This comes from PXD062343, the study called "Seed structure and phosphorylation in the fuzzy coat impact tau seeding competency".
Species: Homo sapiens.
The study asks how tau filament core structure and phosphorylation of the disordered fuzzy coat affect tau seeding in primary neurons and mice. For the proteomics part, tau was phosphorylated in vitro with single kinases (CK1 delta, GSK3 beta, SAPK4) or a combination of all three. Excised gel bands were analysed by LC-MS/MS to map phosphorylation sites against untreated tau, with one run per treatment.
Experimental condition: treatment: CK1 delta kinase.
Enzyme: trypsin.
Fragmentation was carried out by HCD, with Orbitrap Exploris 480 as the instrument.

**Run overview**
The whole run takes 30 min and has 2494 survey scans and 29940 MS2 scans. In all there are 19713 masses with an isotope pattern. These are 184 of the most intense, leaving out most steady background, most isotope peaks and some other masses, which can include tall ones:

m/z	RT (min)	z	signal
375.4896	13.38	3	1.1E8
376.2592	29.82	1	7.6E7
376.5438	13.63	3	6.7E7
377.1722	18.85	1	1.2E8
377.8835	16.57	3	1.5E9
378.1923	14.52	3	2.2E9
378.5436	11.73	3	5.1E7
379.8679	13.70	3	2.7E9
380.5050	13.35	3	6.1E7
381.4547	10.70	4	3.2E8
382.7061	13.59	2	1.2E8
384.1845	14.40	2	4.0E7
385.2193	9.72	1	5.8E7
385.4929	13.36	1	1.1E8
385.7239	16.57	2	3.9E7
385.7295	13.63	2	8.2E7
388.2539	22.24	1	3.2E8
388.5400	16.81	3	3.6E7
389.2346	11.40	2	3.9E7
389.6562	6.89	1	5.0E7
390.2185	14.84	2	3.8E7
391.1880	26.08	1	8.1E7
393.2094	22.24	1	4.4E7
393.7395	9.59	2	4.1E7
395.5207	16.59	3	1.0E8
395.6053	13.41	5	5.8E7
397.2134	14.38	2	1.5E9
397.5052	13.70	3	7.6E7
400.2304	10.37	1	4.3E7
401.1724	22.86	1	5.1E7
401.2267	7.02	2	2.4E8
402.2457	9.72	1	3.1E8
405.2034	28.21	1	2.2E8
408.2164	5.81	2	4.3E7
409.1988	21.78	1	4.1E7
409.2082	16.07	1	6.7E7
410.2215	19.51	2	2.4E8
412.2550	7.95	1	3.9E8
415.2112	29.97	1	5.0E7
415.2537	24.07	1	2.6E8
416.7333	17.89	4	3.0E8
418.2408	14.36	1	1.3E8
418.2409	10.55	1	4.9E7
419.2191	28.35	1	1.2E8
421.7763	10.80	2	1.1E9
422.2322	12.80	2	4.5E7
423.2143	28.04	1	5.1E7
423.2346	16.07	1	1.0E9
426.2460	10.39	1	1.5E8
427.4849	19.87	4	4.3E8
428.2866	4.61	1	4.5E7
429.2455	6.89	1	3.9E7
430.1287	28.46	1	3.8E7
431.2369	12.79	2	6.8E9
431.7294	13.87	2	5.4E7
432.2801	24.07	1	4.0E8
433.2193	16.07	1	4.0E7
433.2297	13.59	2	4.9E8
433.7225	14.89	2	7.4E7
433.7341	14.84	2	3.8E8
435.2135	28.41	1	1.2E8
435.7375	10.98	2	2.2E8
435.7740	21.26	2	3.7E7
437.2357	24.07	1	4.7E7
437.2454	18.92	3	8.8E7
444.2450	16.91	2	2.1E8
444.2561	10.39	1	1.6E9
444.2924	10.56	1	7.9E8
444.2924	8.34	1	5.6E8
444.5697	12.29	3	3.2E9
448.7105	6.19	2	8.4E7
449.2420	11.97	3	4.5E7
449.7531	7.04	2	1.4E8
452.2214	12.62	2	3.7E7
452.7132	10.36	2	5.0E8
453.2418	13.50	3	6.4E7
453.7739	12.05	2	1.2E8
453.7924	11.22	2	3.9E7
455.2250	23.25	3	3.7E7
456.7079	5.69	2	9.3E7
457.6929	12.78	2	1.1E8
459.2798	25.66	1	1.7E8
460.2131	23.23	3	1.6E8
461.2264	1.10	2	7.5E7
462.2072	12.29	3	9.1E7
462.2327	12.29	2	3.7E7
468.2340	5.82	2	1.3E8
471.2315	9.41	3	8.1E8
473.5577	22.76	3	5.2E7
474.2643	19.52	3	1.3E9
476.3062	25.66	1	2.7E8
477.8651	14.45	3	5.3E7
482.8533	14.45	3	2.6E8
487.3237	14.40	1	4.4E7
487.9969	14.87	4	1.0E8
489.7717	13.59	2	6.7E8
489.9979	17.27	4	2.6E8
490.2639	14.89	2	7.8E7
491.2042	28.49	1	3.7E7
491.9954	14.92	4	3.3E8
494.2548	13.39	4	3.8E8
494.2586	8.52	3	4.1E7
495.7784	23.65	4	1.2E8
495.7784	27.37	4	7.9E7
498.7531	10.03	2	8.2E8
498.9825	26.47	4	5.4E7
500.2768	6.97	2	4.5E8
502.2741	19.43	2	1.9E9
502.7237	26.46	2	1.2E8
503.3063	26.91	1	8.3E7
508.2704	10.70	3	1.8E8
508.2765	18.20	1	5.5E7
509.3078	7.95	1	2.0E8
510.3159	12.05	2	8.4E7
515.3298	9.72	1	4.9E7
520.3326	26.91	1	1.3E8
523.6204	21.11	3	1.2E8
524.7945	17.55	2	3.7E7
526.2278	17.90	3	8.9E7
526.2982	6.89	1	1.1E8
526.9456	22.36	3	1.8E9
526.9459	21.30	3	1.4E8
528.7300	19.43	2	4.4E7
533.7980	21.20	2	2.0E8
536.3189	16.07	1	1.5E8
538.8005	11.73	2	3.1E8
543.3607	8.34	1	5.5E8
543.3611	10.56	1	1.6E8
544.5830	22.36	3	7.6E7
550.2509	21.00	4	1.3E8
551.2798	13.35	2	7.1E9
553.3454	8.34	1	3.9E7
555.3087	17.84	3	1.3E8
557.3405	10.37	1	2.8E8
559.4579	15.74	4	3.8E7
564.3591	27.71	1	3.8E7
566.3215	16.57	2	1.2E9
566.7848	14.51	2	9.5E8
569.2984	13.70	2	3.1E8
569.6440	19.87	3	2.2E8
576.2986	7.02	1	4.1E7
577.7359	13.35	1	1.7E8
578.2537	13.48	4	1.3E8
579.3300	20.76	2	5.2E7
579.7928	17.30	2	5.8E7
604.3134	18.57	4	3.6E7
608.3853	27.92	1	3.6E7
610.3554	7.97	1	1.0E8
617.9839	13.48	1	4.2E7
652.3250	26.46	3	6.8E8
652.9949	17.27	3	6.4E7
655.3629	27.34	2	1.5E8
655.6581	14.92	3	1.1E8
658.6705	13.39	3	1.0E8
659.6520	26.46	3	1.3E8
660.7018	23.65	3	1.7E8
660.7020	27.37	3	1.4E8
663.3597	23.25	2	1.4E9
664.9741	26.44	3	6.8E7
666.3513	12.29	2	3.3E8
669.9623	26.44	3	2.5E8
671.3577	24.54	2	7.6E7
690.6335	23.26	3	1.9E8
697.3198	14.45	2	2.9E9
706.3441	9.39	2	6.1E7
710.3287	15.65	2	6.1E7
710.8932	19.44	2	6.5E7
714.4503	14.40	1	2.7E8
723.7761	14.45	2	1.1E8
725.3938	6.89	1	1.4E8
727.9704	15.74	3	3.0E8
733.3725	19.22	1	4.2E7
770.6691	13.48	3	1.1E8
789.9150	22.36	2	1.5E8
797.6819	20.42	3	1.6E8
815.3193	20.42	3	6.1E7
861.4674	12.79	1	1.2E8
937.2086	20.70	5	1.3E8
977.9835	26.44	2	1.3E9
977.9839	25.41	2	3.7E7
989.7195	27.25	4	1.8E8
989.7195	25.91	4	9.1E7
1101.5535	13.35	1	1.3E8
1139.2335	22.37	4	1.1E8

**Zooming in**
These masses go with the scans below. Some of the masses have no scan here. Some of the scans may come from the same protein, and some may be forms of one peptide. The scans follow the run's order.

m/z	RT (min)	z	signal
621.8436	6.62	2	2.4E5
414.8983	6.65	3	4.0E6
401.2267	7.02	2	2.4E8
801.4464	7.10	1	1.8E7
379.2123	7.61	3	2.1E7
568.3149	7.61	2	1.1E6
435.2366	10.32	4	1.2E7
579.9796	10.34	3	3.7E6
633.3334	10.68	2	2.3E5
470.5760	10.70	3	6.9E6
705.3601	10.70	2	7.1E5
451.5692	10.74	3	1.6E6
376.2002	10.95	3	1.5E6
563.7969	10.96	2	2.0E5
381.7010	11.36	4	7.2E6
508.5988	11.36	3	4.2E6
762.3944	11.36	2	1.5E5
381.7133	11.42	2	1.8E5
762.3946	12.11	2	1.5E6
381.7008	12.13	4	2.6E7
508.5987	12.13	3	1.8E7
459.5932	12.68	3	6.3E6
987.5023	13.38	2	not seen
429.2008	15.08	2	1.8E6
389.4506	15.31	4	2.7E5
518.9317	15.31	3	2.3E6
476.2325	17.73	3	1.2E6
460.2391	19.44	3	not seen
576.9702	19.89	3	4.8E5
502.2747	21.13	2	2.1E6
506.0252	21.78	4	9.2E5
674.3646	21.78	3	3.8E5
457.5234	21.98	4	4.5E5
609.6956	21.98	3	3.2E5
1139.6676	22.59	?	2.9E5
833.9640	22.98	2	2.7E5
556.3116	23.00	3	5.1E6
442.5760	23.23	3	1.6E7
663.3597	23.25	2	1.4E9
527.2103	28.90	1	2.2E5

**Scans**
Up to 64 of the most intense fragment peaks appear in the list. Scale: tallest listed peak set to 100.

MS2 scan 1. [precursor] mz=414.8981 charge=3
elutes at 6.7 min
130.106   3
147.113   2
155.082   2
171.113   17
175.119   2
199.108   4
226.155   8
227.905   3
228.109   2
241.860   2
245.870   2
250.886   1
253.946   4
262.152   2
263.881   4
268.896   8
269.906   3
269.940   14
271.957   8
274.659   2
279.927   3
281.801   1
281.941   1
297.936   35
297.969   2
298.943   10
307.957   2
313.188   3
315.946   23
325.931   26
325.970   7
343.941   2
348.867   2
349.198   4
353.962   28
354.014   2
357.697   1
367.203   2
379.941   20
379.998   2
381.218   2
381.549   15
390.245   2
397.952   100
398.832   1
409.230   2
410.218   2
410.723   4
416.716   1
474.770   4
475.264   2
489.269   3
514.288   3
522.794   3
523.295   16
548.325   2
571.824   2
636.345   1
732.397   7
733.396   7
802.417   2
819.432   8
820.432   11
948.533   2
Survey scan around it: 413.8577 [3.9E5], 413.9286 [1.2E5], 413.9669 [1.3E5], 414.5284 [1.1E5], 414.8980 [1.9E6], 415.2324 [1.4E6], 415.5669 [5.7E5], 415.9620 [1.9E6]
Identified fragments: 171.113 -> a2 | 175.119 -> y1 | 199.108 -> b2 | 262.152 -> y2 | 274.659 -> y5++ | 348.867 -> y10+++ | 357.697 -> y7-H2O++ | 381.218 -> y11+++ | 390.245 -> y3 | 409.230 -> prec-NH3+++ | 410.218 -> y8++ | 514.288 -> y10-NH3++ | 522.794 -> y10++ | 732.397 -> y7 | 802.417 -> y8-NH3 | 819.432 -> y8
Hits:
- TPPKSPSSAKSR, high
Source protein: Microtubule-associated protein tau (MAPT, P10636)

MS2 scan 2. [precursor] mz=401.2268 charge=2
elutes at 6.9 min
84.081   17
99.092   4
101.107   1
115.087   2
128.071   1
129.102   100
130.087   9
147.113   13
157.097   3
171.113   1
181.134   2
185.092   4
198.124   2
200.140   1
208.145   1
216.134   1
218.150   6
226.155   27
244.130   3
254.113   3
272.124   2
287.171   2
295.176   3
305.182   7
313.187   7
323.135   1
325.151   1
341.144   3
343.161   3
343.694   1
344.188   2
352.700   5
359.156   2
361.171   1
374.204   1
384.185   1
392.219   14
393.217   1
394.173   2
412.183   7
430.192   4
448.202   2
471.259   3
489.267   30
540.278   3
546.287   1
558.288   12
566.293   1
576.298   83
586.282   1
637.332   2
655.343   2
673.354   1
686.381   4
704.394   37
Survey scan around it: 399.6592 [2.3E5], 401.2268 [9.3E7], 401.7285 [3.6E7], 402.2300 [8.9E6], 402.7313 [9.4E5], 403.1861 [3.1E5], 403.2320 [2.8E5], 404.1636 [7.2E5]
Identified fragments: 84.081 -> imm(K-NH3) | 101.107 -> imm(K) | 129.102 -> y1-H2O | 130.087 -> y1-NH3 | 147.113 -> y1 | 157.097 -> internal SP-CO | 185.092 -> internal SP | 198.124 -> internal KS-H2O | 200.140 -> y2-H2O | 208.145 -> b2-H2O | 216.134 -> internal KS | 218.150 -> y2 | 226.155 -> b2 | 254.113 -> internal SPS-H2O | 272.124 -> internal SPS | 287.171 -> y3-H2O | 295.176 -> b3-H2O | 305.182 -> y3 | 313.187 -> b3 | 343.161 -> internal PSSA | 343.694 -> y7-H2O++ | 344.188 -> y7-NH3++ | 352.700 -> y7++ | 359.156 -> internal SPSS | 374.204 -> y4-H2O | 393.217 -> b4-NH3 | 471.259 -> y5-H2O | 489.267 -> y5 | 558.288 -> y6-H2O | 566.293 -> b6-H2O | 576.298 -> y6 | 637.332 -> b7-H2O | 655.343 -> b7 | 686.381 -> y7-H2O | 704.394 -> y7
Hits:
- PKSPSSAK, very high
Source protein: Microtubule-associated protein tau (MAPT, P10636)

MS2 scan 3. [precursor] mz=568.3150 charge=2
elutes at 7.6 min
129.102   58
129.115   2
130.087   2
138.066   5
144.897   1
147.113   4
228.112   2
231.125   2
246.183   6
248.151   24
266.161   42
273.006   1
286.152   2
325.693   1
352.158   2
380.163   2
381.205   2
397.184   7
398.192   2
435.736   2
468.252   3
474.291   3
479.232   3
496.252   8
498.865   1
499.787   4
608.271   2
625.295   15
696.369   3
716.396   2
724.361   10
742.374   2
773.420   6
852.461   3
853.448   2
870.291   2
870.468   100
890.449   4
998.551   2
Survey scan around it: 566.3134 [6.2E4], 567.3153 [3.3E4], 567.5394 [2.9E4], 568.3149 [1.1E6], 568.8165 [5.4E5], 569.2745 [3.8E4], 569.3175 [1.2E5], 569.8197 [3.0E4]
Identified fragments: 129.102 -> y1-H2O | 130.087 -> y1-NH3 | 147.113 -> y1 | 246.183 -> y2 | 248.151 -> b2-H2O | 266.161 -> b2 | 381.205 -> b8++ | 397.184 -> internal PGGGQ | 435.736 -> y9++ | 474.291 -> y4 | 496.252 -> internal PGGGQV | 499.787 -> y10++ | 716.396 -> y7 | 773.420 -> y8 | 852.461 -> y9-H2O | 853.448 -> y9-NH3 | 870.468 -> y9 | 890.449 -> b9 | 998.551 -> y10
Hits:
- HKPGGGQVEVK, very high
Source protein: Microtubule-associated protein tau (MAPT, P10636)

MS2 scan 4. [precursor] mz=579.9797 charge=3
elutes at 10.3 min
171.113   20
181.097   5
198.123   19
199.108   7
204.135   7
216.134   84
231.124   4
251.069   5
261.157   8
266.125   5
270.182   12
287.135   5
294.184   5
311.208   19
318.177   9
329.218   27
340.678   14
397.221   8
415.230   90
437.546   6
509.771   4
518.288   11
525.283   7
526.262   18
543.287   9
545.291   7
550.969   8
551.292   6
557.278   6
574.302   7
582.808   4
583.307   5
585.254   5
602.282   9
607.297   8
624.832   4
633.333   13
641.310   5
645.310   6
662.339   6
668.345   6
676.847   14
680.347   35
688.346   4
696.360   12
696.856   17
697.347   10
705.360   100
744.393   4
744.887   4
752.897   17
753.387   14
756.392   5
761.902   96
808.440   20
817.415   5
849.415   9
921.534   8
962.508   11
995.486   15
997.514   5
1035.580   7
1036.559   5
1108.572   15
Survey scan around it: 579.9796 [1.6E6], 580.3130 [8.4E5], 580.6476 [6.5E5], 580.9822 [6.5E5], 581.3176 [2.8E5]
Identified fragments: 171.113 -> internal IG | 198.123 -> b2-H2O | 199.108 -> b2-NH3 | 204.135 -> y2 | 216.134 -> b2 | 261.157 -> y3 | 266.125 -> internal HQ | 311.208 -> b3-H2O | 318.177 -> y4 | 329.218 -> b3 | 340.678 -> y7++ | 415.230 -> y5 | 509.771 -> y10-NH3++ | 518.288 -> y10++ | 526.262 -> y6-NH3 | 543.287 -> y6 | 550.969 -> y16+++ | 574.302 -> prec-NH3+++ | 582.808 -> y11++ | 583.307 -> y11++ isotope | 633.333 -> y12++ | 668.345 -> y13-NH3++ | 676.847 -> y13++ | 680.347 -> y7 | 696.360 -> y14-H2O++ | 696.856 -> y14-NH3++ | 705.360 -> y14++ | 752.897 -> y15-H2O++ | 753.387 -> y15-NH3++ | 761.902 -> y15++ | 808.440 -> y8 | 817.415 -> b8 | 921.534 -> y9 | 1035.580 -> y10
Hits:
- SKIGSTENLKHQPGGGK, very high
Source protein: Microtubule-associated protein tau (MAPT, P10636)

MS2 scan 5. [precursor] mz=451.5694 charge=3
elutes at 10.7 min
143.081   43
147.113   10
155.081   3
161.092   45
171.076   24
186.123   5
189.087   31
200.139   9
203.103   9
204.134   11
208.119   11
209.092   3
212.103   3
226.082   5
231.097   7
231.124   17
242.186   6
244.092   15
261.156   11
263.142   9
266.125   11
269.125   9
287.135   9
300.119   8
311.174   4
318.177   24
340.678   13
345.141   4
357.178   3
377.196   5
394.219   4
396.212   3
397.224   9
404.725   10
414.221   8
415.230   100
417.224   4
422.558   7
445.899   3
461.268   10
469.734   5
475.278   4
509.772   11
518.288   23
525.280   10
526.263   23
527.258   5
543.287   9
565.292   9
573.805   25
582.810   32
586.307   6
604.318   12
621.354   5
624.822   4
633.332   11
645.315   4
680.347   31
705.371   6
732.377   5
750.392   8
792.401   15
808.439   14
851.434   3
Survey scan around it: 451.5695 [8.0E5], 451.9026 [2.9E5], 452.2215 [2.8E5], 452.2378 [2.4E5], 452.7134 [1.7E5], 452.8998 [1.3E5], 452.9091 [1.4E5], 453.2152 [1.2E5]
Relative to scan 4, this peptide measures about 385.23 Da lighter. Shared peaks include scan 4's y5, y6, y7, y7++, y8, y10++, y11++ and y12++. Shifted by that mass, divided by the ion's charge: that scan's y16+++ to 422.558 (y12+++ here).
Identified fragments: 147.113 -> y1 | 155.081 -> internal PG | 161.092 -> a2 | 171.076 -> b2-H2O | 186.123 -> y2-H2O | 189.087 -> b2 | 203.103 -> internal TE-CO | 204.134 -> y2 | 208.119 -> y5++ | 212.103 -> internal PGG | 226.082 -> internal EN-H2O | 231.097 -> internal TE | 242.186 -> internal LK | 244.092 -> internal EN | 261.156 -> y3 | 266.125 -> internal HQ | 269.125 -> internal PGGG | 300.119 -> b3-H2O | 318.177 -> y4 | 340.678 -> y7++ | 345.141 -> internal TEN | 357.178 -> internal ENL | 394.219 -> internal KHQ | 396.212 -> y8-NH3++ | 404.725 -> y8++ | 415.230 -> y5 | 422.558 -> y12+++ | 461.268 -> y9++ | 469.734 -> b8++ | 509.772 -> y10-NH3++ | 518.288 -> y10++ | 526.263 -> y6-NH3 | 543.287 -> y6 | 573.805 -> y11-H2O++ | 582.810 -> y11++ | 624.822 -> y12-NH3++ | 633.332 -> y12++ | 680.347 -> y7 | 792.401 -> b7-H2O | 808.439 -> y8
Hits:
- STENLKHQPGGGK, very high
Source protein: Microtubule-associated protein tau (MAPT, P10636)

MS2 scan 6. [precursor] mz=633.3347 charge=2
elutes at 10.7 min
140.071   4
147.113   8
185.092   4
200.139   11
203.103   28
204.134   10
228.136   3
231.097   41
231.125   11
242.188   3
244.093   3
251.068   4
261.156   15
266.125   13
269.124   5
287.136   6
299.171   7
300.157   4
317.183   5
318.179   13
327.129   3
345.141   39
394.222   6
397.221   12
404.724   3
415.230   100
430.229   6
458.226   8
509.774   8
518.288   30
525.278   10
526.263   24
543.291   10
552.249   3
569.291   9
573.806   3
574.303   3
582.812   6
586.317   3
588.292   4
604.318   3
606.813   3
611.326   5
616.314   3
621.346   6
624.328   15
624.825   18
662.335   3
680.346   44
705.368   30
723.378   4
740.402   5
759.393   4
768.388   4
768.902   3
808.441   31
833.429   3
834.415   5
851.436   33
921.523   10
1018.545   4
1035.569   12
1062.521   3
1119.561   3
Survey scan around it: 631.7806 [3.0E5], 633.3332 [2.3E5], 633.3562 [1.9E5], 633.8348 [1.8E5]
Compared with scan 5, this peptide measures about 87.03 Da lighter. Shared peaks include scan 5's y4, y5, y6, y7, y8, y8++, y10++ and y11++.
Identified fragments: 147.113 -> y1 | 200.139 -> internal NL-CO | 203.103 -> a2 | 204.134 -> y2 | 228.136 -> internal NL | 231.097 -> b2 | 242.188 -> internal LK | 244.093 -> internal EN | 261.156 -> y3 | 266.125 -> internal HQ | 269.124 -> internal PGGG | 318.179 -> y4 | 327.129 -> b3-H2O | 345.141 -> b3 | 394.222 -> internal KHQ | 404.724 -> y8++ | 415.230 -> y5 | 430.229 -> a4 | 458.226 -> b4 | 509.774 -> y10-NH3++ | 518.288 -> y10++ | 526.263 -> y6-NH3 | 543.291 -> y6 | 569.291 -> b5-NH3 | 573.806 -> y11-H2O++ | 574.303 -> y11-NH3++ | 582.812 -> y11++ | 586.317 -> b5 | 624.328 -> prec-H2O++ | 624.825 -> prec-NH3++ | 680.346 -> y7 | 705.368 -> b6-H2O | 723.378 -> b6 | 808.441 -> y8 | 833.429 -> b7-H2O | 834.415 -> b7-NH3 | 851.436 -> b7 | 921.523 -> y9 | 1018.545 -> y10-NH3 | 1035.569 -> y10 | 1119.561 -> b11
Hits:
- TENLKHQPGGGK, very high
Source protein: Microtubule-associated protein tau (MAPT, P10636)

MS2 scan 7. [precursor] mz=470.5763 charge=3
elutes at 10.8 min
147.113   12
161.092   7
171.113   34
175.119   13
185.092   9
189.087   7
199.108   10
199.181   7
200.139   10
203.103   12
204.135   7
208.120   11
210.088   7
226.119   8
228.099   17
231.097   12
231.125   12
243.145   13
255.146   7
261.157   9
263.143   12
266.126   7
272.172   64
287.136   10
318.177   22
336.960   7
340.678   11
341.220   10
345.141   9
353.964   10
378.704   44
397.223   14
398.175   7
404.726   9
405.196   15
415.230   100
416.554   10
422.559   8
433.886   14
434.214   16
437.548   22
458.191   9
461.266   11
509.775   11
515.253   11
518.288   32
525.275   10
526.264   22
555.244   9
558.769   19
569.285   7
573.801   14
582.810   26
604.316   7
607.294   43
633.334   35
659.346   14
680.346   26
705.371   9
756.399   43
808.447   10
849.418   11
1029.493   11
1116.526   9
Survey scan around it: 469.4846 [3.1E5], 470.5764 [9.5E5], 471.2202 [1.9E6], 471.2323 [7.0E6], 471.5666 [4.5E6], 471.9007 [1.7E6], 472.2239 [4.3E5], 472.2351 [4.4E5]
Relative to scan 5, the neutral mass is about 57.02 Da heavier. The two peak together, so the shorter may have broken off the longer in the ion source. Recurring here: that scan's y7++, y8, y8++, y9++, y10++, y11++, y12++ and y12+++.
Identified fragments: 147.113 -> y1 | 204.135 -> y2 | 208.120 -> y5++ | 228.099 -> b3-H2O | 243.145 -> y3-H2O | 261.157 -> y3 | 318.177 -> y4 | 340.678 -> y7++ | 345.141 -> internal TEN | 404.726 -> y8++ | 415.230 -> y5 | 422.559 -> y12+++ | 434.214 -> b8++ | 461.266 -> y9++ | 509.775 -> y10-NH3++ | 518.288 -> y10++ | 526.264 -> y6-NH3 | 573.801 -> y11-H2O++ | 582.810 -> y11++ | 633.334 -> y12++ | 680.346 -> y7 | 808.447 -> y8 | 849.418 -> b8-H2O
Hits:
- GSTENLKHQPGGGK, very high
Source protein: Microtubule-associated protein tau (MAPT, P10636)

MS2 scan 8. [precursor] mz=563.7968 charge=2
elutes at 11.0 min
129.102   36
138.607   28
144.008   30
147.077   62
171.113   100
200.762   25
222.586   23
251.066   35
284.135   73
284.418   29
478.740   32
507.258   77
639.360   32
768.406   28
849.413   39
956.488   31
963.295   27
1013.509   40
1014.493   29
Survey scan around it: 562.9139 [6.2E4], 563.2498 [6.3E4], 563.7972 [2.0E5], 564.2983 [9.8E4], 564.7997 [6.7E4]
Identified fragments: 147.077 -> y1 | 171.113 -> b2 | 284.135 -> y2 | 478.740 -> y8++ | 507.258 -> y9++ | 639.360 -> y5 | 768.406 -> y6 | 956.488 -> y8 | 1013.509 -> y9
Hits:
- IGSTENLKHQ, very high
Source protein: Microtubule-associated protein tau (MAPT, P10636)

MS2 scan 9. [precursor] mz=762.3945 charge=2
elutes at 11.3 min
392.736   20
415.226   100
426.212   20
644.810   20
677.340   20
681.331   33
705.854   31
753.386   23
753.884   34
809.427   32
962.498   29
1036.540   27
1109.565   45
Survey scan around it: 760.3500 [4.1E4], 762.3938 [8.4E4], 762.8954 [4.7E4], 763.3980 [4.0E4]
Against scan 8, this peptide measures about 397.20 Da heavier. Moved by the same mass, divided by the ion's charge: scan 8's y2 to 681.331 (y7 here), y5 to 1036.540 (y10 here), y8++ to 677.340 (y13++ here), y9++ to 705.854 (y14++ here).
Identified fragments: 415.226 -> y5 | 677.340 -> y13++ | 681.331 -> y7 | 705.854 -> y14++ | 753.386 -> prec-H2O++ | 753.884 -> prec-NH3++ | 809.427 -> y8 | 962.498 -> b9-H2O | 1036.540 -> y10 | 1109.565 -> b10
Hits:
- IGSTENLKHQ(+0.98)PGGGK, high
Source protein: Microtubule-associated protein tau (MAPT, P10636)

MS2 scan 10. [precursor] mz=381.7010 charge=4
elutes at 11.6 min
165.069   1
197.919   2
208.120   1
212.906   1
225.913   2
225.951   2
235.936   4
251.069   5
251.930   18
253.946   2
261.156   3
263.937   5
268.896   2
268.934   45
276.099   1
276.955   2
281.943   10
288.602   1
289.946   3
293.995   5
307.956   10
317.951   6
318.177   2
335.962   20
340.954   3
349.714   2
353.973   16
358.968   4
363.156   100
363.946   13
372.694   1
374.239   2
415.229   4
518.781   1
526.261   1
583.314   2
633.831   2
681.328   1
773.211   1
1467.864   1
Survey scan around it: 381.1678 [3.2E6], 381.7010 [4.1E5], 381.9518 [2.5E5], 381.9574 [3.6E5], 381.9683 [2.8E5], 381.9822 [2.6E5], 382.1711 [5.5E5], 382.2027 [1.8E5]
Relative to scan 7, this peptide measures about 114.07 Da heavier. Recurring here: scan 7's y3, y4, y5 and y5++.
Identified fragments: 208.120 -> y5++ | 261.156 -> y3 | 318.177 -> y4 | 415.229 -> y5 | 518.781 -> y10++ | 633.831 -> y12++ | 681.328 -> y7
Hits:
- IGSTENLKHQ(+0.98)PGGGK, moderate
- IGSTEN(+0.98)LKHQPGGGK, very low
Source protein: Microtubule-associated protein tau (MAPT, P10636)

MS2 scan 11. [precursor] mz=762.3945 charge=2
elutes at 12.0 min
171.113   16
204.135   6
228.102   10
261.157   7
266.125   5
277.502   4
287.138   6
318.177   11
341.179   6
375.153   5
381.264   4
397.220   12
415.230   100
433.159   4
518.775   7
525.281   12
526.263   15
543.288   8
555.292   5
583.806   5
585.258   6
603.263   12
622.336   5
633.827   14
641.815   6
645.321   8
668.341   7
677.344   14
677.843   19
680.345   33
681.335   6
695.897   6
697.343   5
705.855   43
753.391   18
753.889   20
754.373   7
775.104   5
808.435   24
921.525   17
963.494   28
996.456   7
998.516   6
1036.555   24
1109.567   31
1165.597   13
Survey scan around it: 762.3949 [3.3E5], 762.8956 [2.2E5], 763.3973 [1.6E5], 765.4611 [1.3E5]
Same precursor as scan 9. A modification may sit on another residue here, which would move the fragments between the two sites. Shared peaks include that scan's b10, y5, y10, y13++ and y14++.
Identified fragments: 171.113 -> b2 | 204.135 -> y2 | 261.157 -> y3 | 266.125 -> internal HQ | 318.177 -> y4 | 341.179 -> b4-H2O | 375.153 -> internal GSTE | 415.230 -> y5 | 433.159 -> internal STEN(+0.98) | 518.775 -> y10++ | 526.263 -> y6-NH3 | 543.288 -> y6 | 555.292 -> b10++ | 585.258 -> b6-H2O | 603.263 -> b6 | 633.827 -> y12++ | 668.341 -> y13-H2O++ | 677.344 -> y13++ | 677.843 -> y13++ isotope | 680.345 -> y7 | 697.343 -> y14-NH3++ | 705.855 -> y14++ | 753.391 -> prec-H2O++ | 753.889 -> prec-NH3++ | 808.435 -> y8 | 921.525 -> y9 | 963.494 -> b9-H2O | 1036.555 -> y10 | 1109.567 -> b10 | 1165.597 -> y11
Hits:
- IGSTEN(+0.98)LKHQPGGGK, very high
Source protein: Microtubule-associated protein tau (MAPT, P10636)

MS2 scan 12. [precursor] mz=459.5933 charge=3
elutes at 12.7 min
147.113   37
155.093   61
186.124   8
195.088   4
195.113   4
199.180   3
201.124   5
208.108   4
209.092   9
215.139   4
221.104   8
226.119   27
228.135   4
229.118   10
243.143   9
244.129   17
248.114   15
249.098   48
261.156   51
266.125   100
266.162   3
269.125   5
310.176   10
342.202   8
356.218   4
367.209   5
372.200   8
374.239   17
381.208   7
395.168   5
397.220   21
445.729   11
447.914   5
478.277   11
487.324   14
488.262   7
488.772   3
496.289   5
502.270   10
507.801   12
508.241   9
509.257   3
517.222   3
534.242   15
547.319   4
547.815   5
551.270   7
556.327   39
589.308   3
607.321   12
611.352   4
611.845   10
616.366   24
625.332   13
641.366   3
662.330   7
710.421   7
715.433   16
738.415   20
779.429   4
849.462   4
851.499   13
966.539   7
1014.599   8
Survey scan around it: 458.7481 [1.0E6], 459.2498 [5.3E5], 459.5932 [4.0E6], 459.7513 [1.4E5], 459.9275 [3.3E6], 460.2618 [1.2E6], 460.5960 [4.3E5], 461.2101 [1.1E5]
Identified fragments: 147.113 -> y1 | 186.124 -> internal GK | 201.124 -> internal VQ(+0.98)-CO | 226.119 -> internal QP | 228.135 -> internal IN | 229.118 -> internal VQ(+0.98) | 243.143 -> y2-H2O | 244.129 -> y2-NH3 | 248.114 -> b2-H2O | 249.098 -> b2-NH3 | 261.156 -> y2 | 266.125 -> b2 | 269.125 -> internal PGGG | 342.202 -> internal VQ(+0.98)I | 356.218 -> internal Q(+0.98)II | 372.200 -> b8-H2O++ | 374.239 -> y3 | 381.208 -> b8++ | 397.220 -> internal PGGGK | 445.729 -> b9++ | 487.324 -> y4 | 496.289 -> internal PGGGKV | 502.270 -> b10++ | 507.801 -> y10++ | 534.242 -> b6 | 547.815 -> y11-NH3++ | 556.327 -> y11++ | 607.321 -> b12-NH3++ | 611.845 -> y12-NH3++ | 616.366 -> y5 | 715.433 -> y6 | 1014.599 -> y10
Hits:
- HQPGGGKVQ(+0.98)IINK, very high
Source protein: Microtubule-associated protein tau (MAPT, P10636)

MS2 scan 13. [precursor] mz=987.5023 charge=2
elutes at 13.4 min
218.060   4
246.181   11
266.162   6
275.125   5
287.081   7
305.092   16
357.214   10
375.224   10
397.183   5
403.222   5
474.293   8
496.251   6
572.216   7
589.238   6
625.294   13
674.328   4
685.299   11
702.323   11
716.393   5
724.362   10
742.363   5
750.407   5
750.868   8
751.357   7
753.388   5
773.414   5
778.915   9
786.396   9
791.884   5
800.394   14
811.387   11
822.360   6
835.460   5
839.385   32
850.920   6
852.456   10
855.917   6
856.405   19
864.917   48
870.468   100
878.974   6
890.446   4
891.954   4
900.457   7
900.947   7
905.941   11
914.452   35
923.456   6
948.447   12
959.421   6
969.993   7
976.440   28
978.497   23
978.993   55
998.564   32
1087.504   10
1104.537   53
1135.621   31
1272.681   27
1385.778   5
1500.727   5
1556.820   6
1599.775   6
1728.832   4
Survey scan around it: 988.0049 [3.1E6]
Compared with scan 3, the neutral mass is about 838.37 Da heavier. Shared peaks include that scan's y2, y4, y7, y8, y9 and y10. Moved by the same mass, divided by the ion's charge: that scan's b2 to 1104.537 (b10 here), b8++ to 800.394 (b16++ here), b9 to 1728.832 (b17 here).
Identified fragments: 218.060 -> b2 | 246.181 -> y2 | 266.162 -> internal HK | 275.125 -> internal HH | 287.081 -> b3-H2O | 305.092 -> b3 | 357.214 -> y3-H2O | 375.224 -> y3 | 397.183 -> internal PGGGQ | 403.222 -> internal HHK | 474.293 -> y4 | 496.251 -> internal PGGGQV | 572.216 -> b6-NH3 | 589.238 -> b6 | 674.328 -> a7 | 685.299 -> b7-NH3 | 702.323 -> b7 | 716.393 -> y7 | 750.407 -> y14++ | 773.414 -> y8 | 778.915 -> y15++ | 791.884 -> b16-NH3++ | 800.394 -> b16++ | 811.387 -> a8 | 822.360 -> b8-NH3 | 835.460 -> y16++ | 839.385 -> b8 | 852.456 -> y9-H2O | 855.917 -> b17-H2O++ | 856.405 -> b17-NH3++ | 864.917 -> b17++ | 870.468 -> y9 | 878.974 -> y17++ | 905.941 -> b18-NH3++ | 914.452 -> b18++ | 948.447 -> a9 | 959.421 -> b9-NH3 | 976.440 -> b9 | 978.497 -> prec-H2O++ | 978.993 -> prec-NH3++ | 998.564 -> y10 | 1087.504 -> b10-NH3 | 1104.537 -> b10 | 1135.621 -> y11 | 1272.681 -> y12 | 1556.820 -> y15 | 1599.775 -> b16 | 1728.832 -> b17
Hits:
- C(+57.02)GSLGNIHHKPGGGQVEVK, very high
Source protein: Microtubule-associated protein tau (MAPT, P10636)

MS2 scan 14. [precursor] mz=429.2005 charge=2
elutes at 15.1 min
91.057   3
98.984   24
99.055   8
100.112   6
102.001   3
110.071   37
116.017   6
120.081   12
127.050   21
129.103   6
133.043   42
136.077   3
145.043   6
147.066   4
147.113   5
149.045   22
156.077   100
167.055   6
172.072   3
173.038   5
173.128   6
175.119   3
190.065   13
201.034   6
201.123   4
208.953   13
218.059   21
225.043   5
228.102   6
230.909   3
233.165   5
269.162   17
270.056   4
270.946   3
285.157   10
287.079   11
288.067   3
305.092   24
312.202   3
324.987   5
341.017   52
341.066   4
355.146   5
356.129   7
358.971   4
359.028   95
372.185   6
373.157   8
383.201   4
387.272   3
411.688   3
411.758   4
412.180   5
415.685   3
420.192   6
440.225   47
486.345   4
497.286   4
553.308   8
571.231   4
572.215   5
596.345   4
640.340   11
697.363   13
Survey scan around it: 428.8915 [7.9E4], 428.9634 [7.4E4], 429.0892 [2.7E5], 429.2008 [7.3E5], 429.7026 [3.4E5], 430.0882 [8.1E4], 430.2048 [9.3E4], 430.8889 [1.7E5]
Relative to scan 13, this peptide measures about 1116.60 Da lighter. The peaks in common include that scan's b2 and b3. Shifted by that mass: that scan's y12 to 156.077 (y1 here), y15 to 440.225 (y4 here).
Identified fragments: 110.071 -> imm(H) | 133.043 -> a1 | 156.077 -> y1 | 172.072 -> internal GN | 173.128 -> internal SL-CO | 190.065 -> a2 | 201.123 -> internal SL | 218.059 -> b2 | 269.162 -> y2 | 285.157 -> internal LGN | 287.079 -> b3-H2O | 305.092 -> b3 | 372.185 -> internal SLGN | 383.201 -> y3 | 420.192 -> prec-H2O++ | 440.225 -> y4 | 553.308 -> y5 | 571.231 -> b6-H2O | 572.215 -> b6-NH3 | 640.340 -> y6 | 697.363 -> y7
Hits:
- C(+57.02)GSLGNIH, very high
Source protein: Microtubule-associated protein tau (MAPT, P10636)

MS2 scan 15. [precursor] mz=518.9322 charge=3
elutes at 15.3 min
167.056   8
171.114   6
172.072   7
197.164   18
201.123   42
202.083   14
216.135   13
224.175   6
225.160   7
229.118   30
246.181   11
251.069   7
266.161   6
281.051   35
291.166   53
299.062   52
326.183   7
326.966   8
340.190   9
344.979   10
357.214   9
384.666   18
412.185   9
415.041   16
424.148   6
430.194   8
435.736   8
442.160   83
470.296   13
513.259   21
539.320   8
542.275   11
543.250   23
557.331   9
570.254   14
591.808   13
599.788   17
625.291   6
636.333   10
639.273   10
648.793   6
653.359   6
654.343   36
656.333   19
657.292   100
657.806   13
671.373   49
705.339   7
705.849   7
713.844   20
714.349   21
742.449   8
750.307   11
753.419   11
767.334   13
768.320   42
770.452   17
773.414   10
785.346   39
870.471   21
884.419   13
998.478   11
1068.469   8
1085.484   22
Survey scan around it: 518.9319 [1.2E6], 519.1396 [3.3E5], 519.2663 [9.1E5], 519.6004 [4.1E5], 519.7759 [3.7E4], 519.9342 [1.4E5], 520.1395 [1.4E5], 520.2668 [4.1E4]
Identified fragments: 201.123 -> internal LS | 202.083 -> internal SN | 216.135 -> y2-H2O | 224.175 -> b2-H2O | 225.160 -> b2-NH3 | 229.118 -> internal LD | 291.166 -> y3 | 340.190 -> b3-NH3 | 357.214 -> b3 | 384.666 -> y7-NH3++ | 424.148 -> y4-H2O | 430.194 -> internal DLSN | 442.160 -> y4 | 470.296 -> b4 | 513.259 -> prec-NH3+++ | 539.320 -> b5-H2O | 543.250 -> y10++ | 557.331 -> b5 | 570.254 -> y5 | 599.788 -> y11++ | 639.273 -> y6-H2O | 648.793 -> y12-NH3++ | 653.359 -> b6-H2O | 654.343 -> b6-NH3 | 657.292 -> y6 | 671.373 -> b6 | 705.339 -> y13-NH3++ | 713.844 -> y13++ | 714.349 -> y13++ isotope | 742.449 -> a7 | 753.419 -> b7-NH3 | 767.334 -> y7-H2O | 768.320 -> y7-NH3 | 770.452 -> b7 | 785.346 -> y7 | 884.419 -> y8 | 1068.469 -> y10-NH3 | 1085.484 -> y10
Hits:
- KLDLSNVQSKC(+47.98)GSK, high
Source protein: Microtubule-associated protein tau (MAPT, P10636)

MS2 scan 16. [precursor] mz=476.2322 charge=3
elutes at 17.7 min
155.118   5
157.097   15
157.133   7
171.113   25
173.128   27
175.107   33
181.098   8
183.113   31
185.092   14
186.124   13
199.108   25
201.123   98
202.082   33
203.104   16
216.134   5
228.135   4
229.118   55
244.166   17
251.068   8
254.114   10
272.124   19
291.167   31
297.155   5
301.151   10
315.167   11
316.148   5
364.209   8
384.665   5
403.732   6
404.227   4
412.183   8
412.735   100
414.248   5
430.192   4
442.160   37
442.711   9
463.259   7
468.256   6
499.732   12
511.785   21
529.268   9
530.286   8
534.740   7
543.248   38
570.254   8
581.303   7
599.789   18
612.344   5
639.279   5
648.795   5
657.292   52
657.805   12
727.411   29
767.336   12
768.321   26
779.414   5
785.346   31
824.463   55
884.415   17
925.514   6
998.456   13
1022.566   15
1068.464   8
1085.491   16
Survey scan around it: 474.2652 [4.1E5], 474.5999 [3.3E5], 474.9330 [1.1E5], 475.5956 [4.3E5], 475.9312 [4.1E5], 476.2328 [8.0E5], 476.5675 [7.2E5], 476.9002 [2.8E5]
Compared with scan 15, this peptide measures about 128.10 Da lighter. Recurring here: scan 15's y4, y5, y6, y7, y8, y10, y10++ and y11++. Shifted by that mass: scan 15's b3 to 229.118 (b2 here).
Identified fragments: 201.123 -> a2 | 202.082 -> internal SN | 216.134 -> y2-H2O | 228.135 -> internal VQ | 229.118 -> b2 | 291.167 -> y3 | 297.155 -> internal LSN-H2O | 301.151 -> internal SNV | 315.167 -> internal LSN | 316.148 -> internal DLS | 384.665 -> y7-NH3++ | 430.192 -> internal DLSN | 442.160 -> y4 | 442.711 -> y8++ | 499.732 -> y9++ | 534.740 -> y10-NH3++ | 543.248 -> y10++ | 570.254 -> y5 | 599.789 -> y11++ | 639.279 -> y6-H2O | 648.795 -> y12-NH3++ | 657.292 -> y6 | 767.336 -> y7-H2O | 768.321 -> y7-NH3 | 785.346 -> y7 | 884.415 -> y8 | 998.456 -> y9 | 1068.464 -> y10-NH3 | 1085.491 -> y10
Hits:
- LDLSNVQSKC(+47.98)GSK, high
Source protein: Microtubule-associated protein tau (MAPT, P10636)

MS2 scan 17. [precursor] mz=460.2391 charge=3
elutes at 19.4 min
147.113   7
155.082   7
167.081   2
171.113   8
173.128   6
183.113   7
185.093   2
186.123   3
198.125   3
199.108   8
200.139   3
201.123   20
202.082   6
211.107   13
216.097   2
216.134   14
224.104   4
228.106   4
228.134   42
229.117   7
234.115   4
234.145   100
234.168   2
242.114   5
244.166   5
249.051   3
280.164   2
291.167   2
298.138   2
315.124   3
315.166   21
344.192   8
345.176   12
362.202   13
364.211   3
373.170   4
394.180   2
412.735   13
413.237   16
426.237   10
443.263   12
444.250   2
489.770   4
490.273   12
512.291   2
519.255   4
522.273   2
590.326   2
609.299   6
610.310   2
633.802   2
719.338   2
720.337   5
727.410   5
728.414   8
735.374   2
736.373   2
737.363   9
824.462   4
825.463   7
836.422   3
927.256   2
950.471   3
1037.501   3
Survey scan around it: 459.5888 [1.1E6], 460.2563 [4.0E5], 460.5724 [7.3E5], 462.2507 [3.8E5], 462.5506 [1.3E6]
Against scan 16, this peptide measures about 47.98 Da lighter. The peaks in common include scan 16's b2 and y3. Moved by the same mass: scan 16's y4 to 394.180, y5 to 522.273, y6 to 609.299, y7 to 737.363, y8 to 836.422.
Identified fragments: 147.113 -> y1 | 200.139 -> internal VQ-CO | 201.123 -> a2 | 202.082 -> internal SN | 211.107 -> b2-H2O | 216.097 -> internal QS | 216.134 -> y2-H2O | 228.134 -> internal VQ | 229.117 -> b2 | 234.145 -> y2 | 291.167 -> y3 | 315.166 -> internal LSN | 344.192 -> internal QSK | 394.180 -> y4 | 443.263 -> internal VQSK | 519.255 -> y10++ | 522.273 -> y5 | 609.299 -> y6 | 719.338 -> y7-H2O | 720.337 -> y7-NH3 | 737.363 -> y7 | 836.422 -> y8 | 950.471 -> y9 | 1037.501 -> y10
Hits:
- LDLSNVQSKCGSK, very high
Source protein: Microtubule-associated protein tau (MAPT, P10636)

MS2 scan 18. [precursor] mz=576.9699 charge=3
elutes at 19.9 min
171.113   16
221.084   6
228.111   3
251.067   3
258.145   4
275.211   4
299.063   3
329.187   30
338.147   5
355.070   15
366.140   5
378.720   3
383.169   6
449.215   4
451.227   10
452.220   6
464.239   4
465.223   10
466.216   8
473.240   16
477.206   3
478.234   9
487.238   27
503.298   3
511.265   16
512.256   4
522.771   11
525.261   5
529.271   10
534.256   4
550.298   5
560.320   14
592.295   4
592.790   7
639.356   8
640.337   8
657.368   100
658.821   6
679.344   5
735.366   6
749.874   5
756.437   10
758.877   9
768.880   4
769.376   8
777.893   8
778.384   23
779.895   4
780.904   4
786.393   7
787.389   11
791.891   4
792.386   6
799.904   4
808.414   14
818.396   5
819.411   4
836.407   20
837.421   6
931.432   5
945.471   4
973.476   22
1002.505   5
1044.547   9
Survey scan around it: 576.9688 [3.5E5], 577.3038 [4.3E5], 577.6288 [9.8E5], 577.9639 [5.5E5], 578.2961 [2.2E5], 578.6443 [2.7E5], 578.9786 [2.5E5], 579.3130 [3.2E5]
Identified fragments: 171.113 -> b2 | 258.145 -> b3 | 275.211 -> y2 | 329.187 -> y7++ | 378.720 -> y8++ | 383.169 -> internal PGGGN | 478.234 -> b9-H2O++ | 487.238 -> b9++ | 503.298 -> y5 | 511.265 -> internal PGGGNK | 560.320 -> y6 | 640.337 -> y7-NH3 | 657.368 -> y7 | 735.366 -> b7 | 756.437 -> y8 | 779.895 -> y15++ | 791.891 -> b16++ | 792.386 -> b16++ isotope | 799.904 -> y16-NH3++ | 808.414 -> y16++ | 818.396 -> b8-H2O | 836.407 -> b8 | 945.471 -> a9 | 973.476 -> b9
Hits:
- IGSLDNITHVPGGGNKK, carrying a sodium ion in place of a proton (+21.982 Da) at an undetermined site, high
Source protein: Microtubule-associated protein tau (MAPT, P10636)

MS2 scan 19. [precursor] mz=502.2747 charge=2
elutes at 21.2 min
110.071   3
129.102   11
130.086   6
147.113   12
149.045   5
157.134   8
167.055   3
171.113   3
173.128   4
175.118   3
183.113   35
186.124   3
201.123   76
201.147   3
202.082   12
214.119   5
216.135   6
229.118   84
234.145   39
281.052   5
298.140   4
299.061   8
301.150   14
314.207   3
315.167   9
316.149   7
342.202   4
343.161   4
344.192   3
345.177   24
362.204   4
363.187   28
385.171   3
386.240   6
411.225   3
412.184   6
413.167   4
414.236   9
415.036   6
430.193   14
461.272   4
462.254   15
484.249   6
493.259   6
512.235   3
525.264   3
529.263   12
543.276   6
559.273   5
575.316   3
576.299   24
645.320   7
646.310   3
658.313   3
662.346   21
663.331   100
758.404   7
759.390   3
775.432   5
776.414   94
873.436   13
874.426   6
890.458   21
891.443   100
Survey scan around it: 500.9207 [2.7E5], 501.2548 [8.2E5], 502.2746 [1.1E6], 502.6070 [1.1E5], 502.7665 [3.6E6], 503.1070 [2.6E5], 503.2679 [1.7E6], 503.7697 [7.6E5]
Compared with scan 17, the neutral mass is about 375.16 Da lighter. Shared peaks include scan 17's b2, y1 and y2. Shifted by that mass: that scan's y7 to 362.204 (y3 here), y8 to 461.272 (y4 here), y9 to 575.316 (y5 here), y10 to 662.346 (y6 here).
Identified fragments: 129.102 -> y1-H2O | 130.086 -> y1-NH3 | 147.113 -> y1 | 201.123 -> a2 | 216.135 -> y2-H2O | 229.118 -> b2 | 234.145 -> y2 | 298.140 -> internal DLS-H2O | 301.150 -> internal SNV | 314.207 -> a3 | 315.167 -> internal LSN | 316.149 -> internal DLS | 342.202 -> b3 | 344.192 -> y3-H2O | 345.177 -> y3-NH3 | 362.204 -> y3 | 411.225 -> b4-H2O | 414.236 -> internal LSNV | 430.193 -> internal DLSN | 461.272 -> y4 | 525.264 -> b5-H2O | 543.276 -> b5 | 575.316 -> y5 | 645.320 -> y6-NH3 | 662.346 -> y6 | 758.404 -> y7-NH3 | 775.432 -> y7 | 873.436 -> y8-NH3 | 890.458 -> y8
Hits:
- LDLSNVQSK, very high
Source protein: Microtubule-associated protein tau (MAPT, P10636)

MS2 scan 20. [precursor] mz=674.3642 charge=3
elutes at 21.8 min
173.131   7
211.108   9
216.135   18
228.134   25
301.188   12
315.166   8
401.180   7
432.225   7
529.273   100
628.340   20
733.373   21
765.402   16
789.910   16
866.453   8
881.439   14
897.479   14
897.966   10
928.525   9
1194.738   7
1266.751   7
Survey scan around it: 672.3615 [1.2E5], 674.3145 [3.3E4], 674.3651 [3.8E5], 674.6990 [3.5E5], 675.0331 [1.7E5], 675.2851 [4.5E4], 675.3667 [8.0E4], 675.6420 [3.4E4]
Identified fragments: 211.108 -> b2-NH3 | 216.135 -> internal SK | 228.134 -> b2 | 315.166 -> b3 | 432.225 -> y5 | 529.273 -> y6 | 628.340 -> y7 | 733.373 -> y15++ | 765.402 -> y8 | 789.910 -> y16++ | 866.453 -> y9 | 897.479 -> y18++
Hits:
- VQSKIGSLDNITHVPGGGNK, very high
Source protein: Microtubule-associated protein tau (MAPT, P10636)

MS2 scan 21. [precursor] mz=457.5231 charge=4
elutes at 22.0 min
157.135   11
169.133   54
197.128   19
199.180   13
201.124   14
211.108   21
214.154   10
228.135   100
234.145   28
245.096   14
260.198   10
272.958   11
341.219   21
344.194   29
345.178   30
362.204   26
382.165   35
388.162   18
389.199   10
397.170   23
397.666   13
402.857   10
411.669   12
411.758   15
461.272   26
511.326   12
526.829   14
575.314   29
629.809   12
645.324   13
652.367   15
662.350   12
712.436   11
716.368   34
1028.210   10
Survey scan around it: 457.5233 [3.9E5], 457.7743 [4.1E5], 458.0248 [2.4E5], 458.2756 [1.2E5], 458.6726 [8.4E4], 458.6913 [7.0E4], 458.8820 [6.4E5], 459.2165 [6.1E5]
Against scan 19, the neutral mass is about 823.53 Da heavier. Shared peaks include scan 19's y2, y3, y4, y5 and y6.
Identified fragments: 201.124 -> internal LS | 211.108 -> b2-NH3 | 228.135 -> b2 | 234.145 -> y2 | 341.219 -> b3 | 344.194 -> y3-H2O | 345.178 -> y3-NH3 | 362.204 -> y3 | 461.272 -> y4 | 526.829 -> b9++ | 575.314 -> y5 | 645.324 -> y6-NH3 | 662.350 -> y6
Hits:
- VQIINKKLDLSNVQSK, very high
Source protein: Microtubule-associated protein tau (MAPT, P10636)

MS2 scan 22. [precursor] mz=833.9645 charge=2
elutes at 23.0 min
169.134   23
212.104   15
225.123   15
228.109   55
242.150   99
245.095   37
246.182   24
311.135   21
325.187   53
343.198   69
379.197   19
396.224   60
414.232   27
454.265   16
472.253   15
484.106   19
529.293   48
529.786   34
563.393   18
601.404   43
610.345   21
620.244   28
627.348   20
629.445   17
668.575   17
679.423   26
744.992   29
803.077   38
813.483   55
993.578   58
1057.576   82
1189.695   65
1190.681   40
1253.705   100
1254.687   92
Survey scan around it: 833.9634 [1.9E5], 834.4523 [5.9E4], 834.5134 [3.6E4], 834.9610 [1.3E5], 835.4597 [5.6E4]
Identified fragments: 225.123 -> b2-NH3 | 242.150 -> b2 | 245.095 -> internal PM(+15.99) | 246.182 -> y2 | 325.187 -> b3-H2O | 343.198 -> b3 | 396.224 -> b4-H2O | 414.232 -> b4 | 454.265 -> internal PDLK | 472.253 -> y8-NH3++ | 529.293 -> y9++ | 601.404 -> y5 | 610.345 -> b6 | 627.348 -> y11++ | 813.483 -> y7 | 993.578 -> y9-CH4SO | 1057.576 -> y9 | 1189.695 -> y11-CH4SO | 1253.705 -> y11
Hits:
- LQTAPVPM(+15.99)PDLKNVK, very high
Source protein: Microtubule-associated protein tau (MAPT, P10636)

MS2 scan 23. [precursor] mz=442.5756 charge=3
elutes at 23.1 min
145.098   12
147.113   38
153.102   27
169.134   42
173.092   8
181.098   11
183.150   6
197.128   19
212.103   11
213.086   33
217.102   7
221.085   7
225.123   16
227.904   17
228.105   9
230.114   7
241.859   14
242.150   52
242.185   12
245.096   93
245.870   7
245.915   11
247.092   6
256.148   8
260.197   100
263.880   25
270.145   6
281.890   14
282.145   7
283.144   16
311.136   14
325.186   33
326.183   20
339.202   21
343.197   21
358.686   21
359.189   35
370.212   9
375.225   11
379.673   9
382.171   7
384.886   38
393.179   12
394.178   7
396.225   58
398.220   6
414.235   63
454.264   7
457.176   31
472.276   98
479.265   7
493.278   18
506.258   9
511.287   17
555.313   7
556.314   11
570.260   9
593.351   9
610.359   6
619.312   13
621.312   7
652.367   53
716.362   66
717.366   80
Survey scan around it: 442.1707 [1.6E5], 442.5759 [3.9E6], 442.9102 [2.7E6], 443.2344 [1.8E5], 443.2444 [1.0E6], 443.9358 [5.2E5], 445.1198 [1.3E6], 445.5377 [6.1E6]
Relative to scan 22, the neutral mass is about 341.21 Da lighter. Shared peaks include scan 22's b2, b3, b4 and b6. Moved by the same mass, divided by the ion's charge: scan 22's y5 to 260.197 (y2 here), y7 to 472.276 (y4 here), y9 to 716.362 (y6 here), y9++ to 358.686 (y6++ here).
Identified fragments: 145.098 -> internal TA-CO | 147.113 -> y1 | 169.134 -> internal PV-CO | 173.092 -> internal TA | 197.128 -> internal PV | 212.103 -> internal QT-H2O | 213.086 -> internal PD | 217.102 -> internal PM(+15.99)-CO | 225.123 -> b2-NH3 | 230.114 -> internal QT | 242.150 -> b2 | 242.185 -> y2-H2O | 245.096 -> internal PM(+15.99) | 260.197 -> y2 | 270.145 -> internal TAP | 325.186 -> b3-H2O | 343.197 -> b3 | 358.686 -> y6++ | 375.225 -> y3 | 396.225 -> b4-H2O | 414.235 -> b4 | 454.264 -> y4-H2O | 457.176 -> internal PM(+15.99)PD | 472.276 -> y4 | 493.278 -> b5-H2O | 511.287 -> b5 | 555.313 -> y5-CH4SO | 570.260 -> internal PM(+15.99)PDL | 610.359 -> b6 | 619.312 -> y5 | 652.367 -> y6-CH4SO | 716.362 -> y6
Hits:
- LQTAPVPM(+15.99)PDLK, very high
Source protein: Microtubule-associated protein tau (MAPT, P10636)

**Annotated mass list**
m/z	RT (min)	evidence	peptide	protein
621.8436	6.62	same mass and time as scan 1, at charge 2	TPPKSPSSAKSR	MAPT
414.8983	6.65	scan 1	TPPKSPSSAKSR	MAPT
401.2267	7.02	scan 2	PKSPSSAK	MAPT
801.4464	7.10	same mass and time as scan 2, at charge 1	PKSPSSAK	MAPT
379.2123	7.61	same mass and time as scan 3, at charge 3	HKPGGGQVEVK	MAPT
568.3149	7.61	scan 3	HKPGGGQVEVK	MAPT
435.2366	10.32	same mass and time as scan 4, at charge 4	SKIGSTENLKHQPGGGK	MAPT
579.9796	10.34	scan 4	SKIGSTENLKHQPGGGK	MAPT
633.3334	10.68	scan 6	TENLKHQPGGGK	MAPT
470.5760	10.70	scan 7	GSTENLKHQPGGGK	MAPT
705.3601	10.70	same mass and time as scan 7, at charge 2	GSTENLKHQPGGGK	MAPT
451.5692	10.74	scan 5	STENLKHQPGGGK	MAPT
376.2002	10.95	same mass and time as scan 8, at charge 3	IGSTENLKHQ	MAPT
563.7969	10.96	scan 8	IGSTENLKHQ	MAPT
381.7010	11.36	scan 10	IGSTENLKHQ(+0.98)PGGGK (site uncertain)	MAPT
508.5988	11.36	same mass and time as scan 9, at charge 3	IGSTENLKHQ(+0.98)PGGGK	MAPT
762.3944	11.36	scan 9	IGSTENLKHQ(+0.98)PGGGK	MAPT
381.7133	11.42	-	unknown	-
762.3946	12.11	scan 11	IGSTEN(+0.98)LKHQPGGGK	MAPT
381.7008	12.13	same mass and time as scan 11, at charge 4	IGSTEN(+0.98)LKHQPGGGK	MAPT
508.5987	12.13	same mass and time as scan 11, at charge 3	IGSTEN(+0.98)LKHQPGGGK	MAPT
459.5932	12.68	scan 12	HQPGGGKVQ(+0.98)IINK	MAPT
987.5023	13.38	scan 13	C(+57.02)GSLGNIHHKPGGGQVEVK	MAPT
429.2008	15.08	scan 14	C(+57.02)GSLGNIH	MAPT
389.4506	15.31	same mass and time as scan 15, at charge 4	KLDLSNVQSKC(+47.98)GSK	MAPT
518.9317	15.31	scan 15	KLDLSNVQSKC(+47.98)GSK	MAPT
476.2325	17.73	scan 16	LDLSNVQSKC(+47.98)GSK	MAPT
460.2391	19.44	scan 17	LDLSNVQSKCGSK	MAPT
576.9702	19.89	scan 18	IGSLDNITHVPGGGNKK + a sodium ion in place of a proton (+21.982 Da) (site open)	MAPT
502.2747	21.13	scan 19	LDLSNVQSK	MAPT
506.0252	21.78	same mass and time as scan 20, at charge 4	VQSKIGSLDNITHVPGGGNK	MAPT
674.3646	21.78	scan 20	VQSKIGSLDNITHVPGGGNK	MAPT
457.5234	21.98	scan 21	VQIINKKLDLSNVQSK	MAPT
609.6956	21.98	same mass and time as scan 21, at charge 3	VQIINKKLDLSNVQSK	MAPT
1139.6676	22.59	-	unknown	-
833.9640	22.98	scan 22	LQTAPVPM(+15.99)PDLKNVK	MAPT
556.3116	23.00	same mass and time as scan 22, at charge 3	LQTAPVPM(+15.99)PDLKNVK	MAPT
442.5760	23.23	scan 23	LQTAPVPM(+15.99)PDLK	MAPT
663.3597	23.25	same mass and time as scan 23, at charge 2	LQTAPVPM(+15.99)PDLK	MAPT
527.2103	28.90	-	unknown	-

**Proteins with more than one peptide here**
- Scans 1, 2, 3, 4, 5, 6, 7, 8, 9, 10, 11, 12, 13, 14, 15, 16, 17, 18, 19, 20, 21, 22 and 23: 20 peptides of Microtubule-associated protein tau (MAPT, P10636). These scans cover residues 548-611, 639-657 and 667-687 of its 758 residues.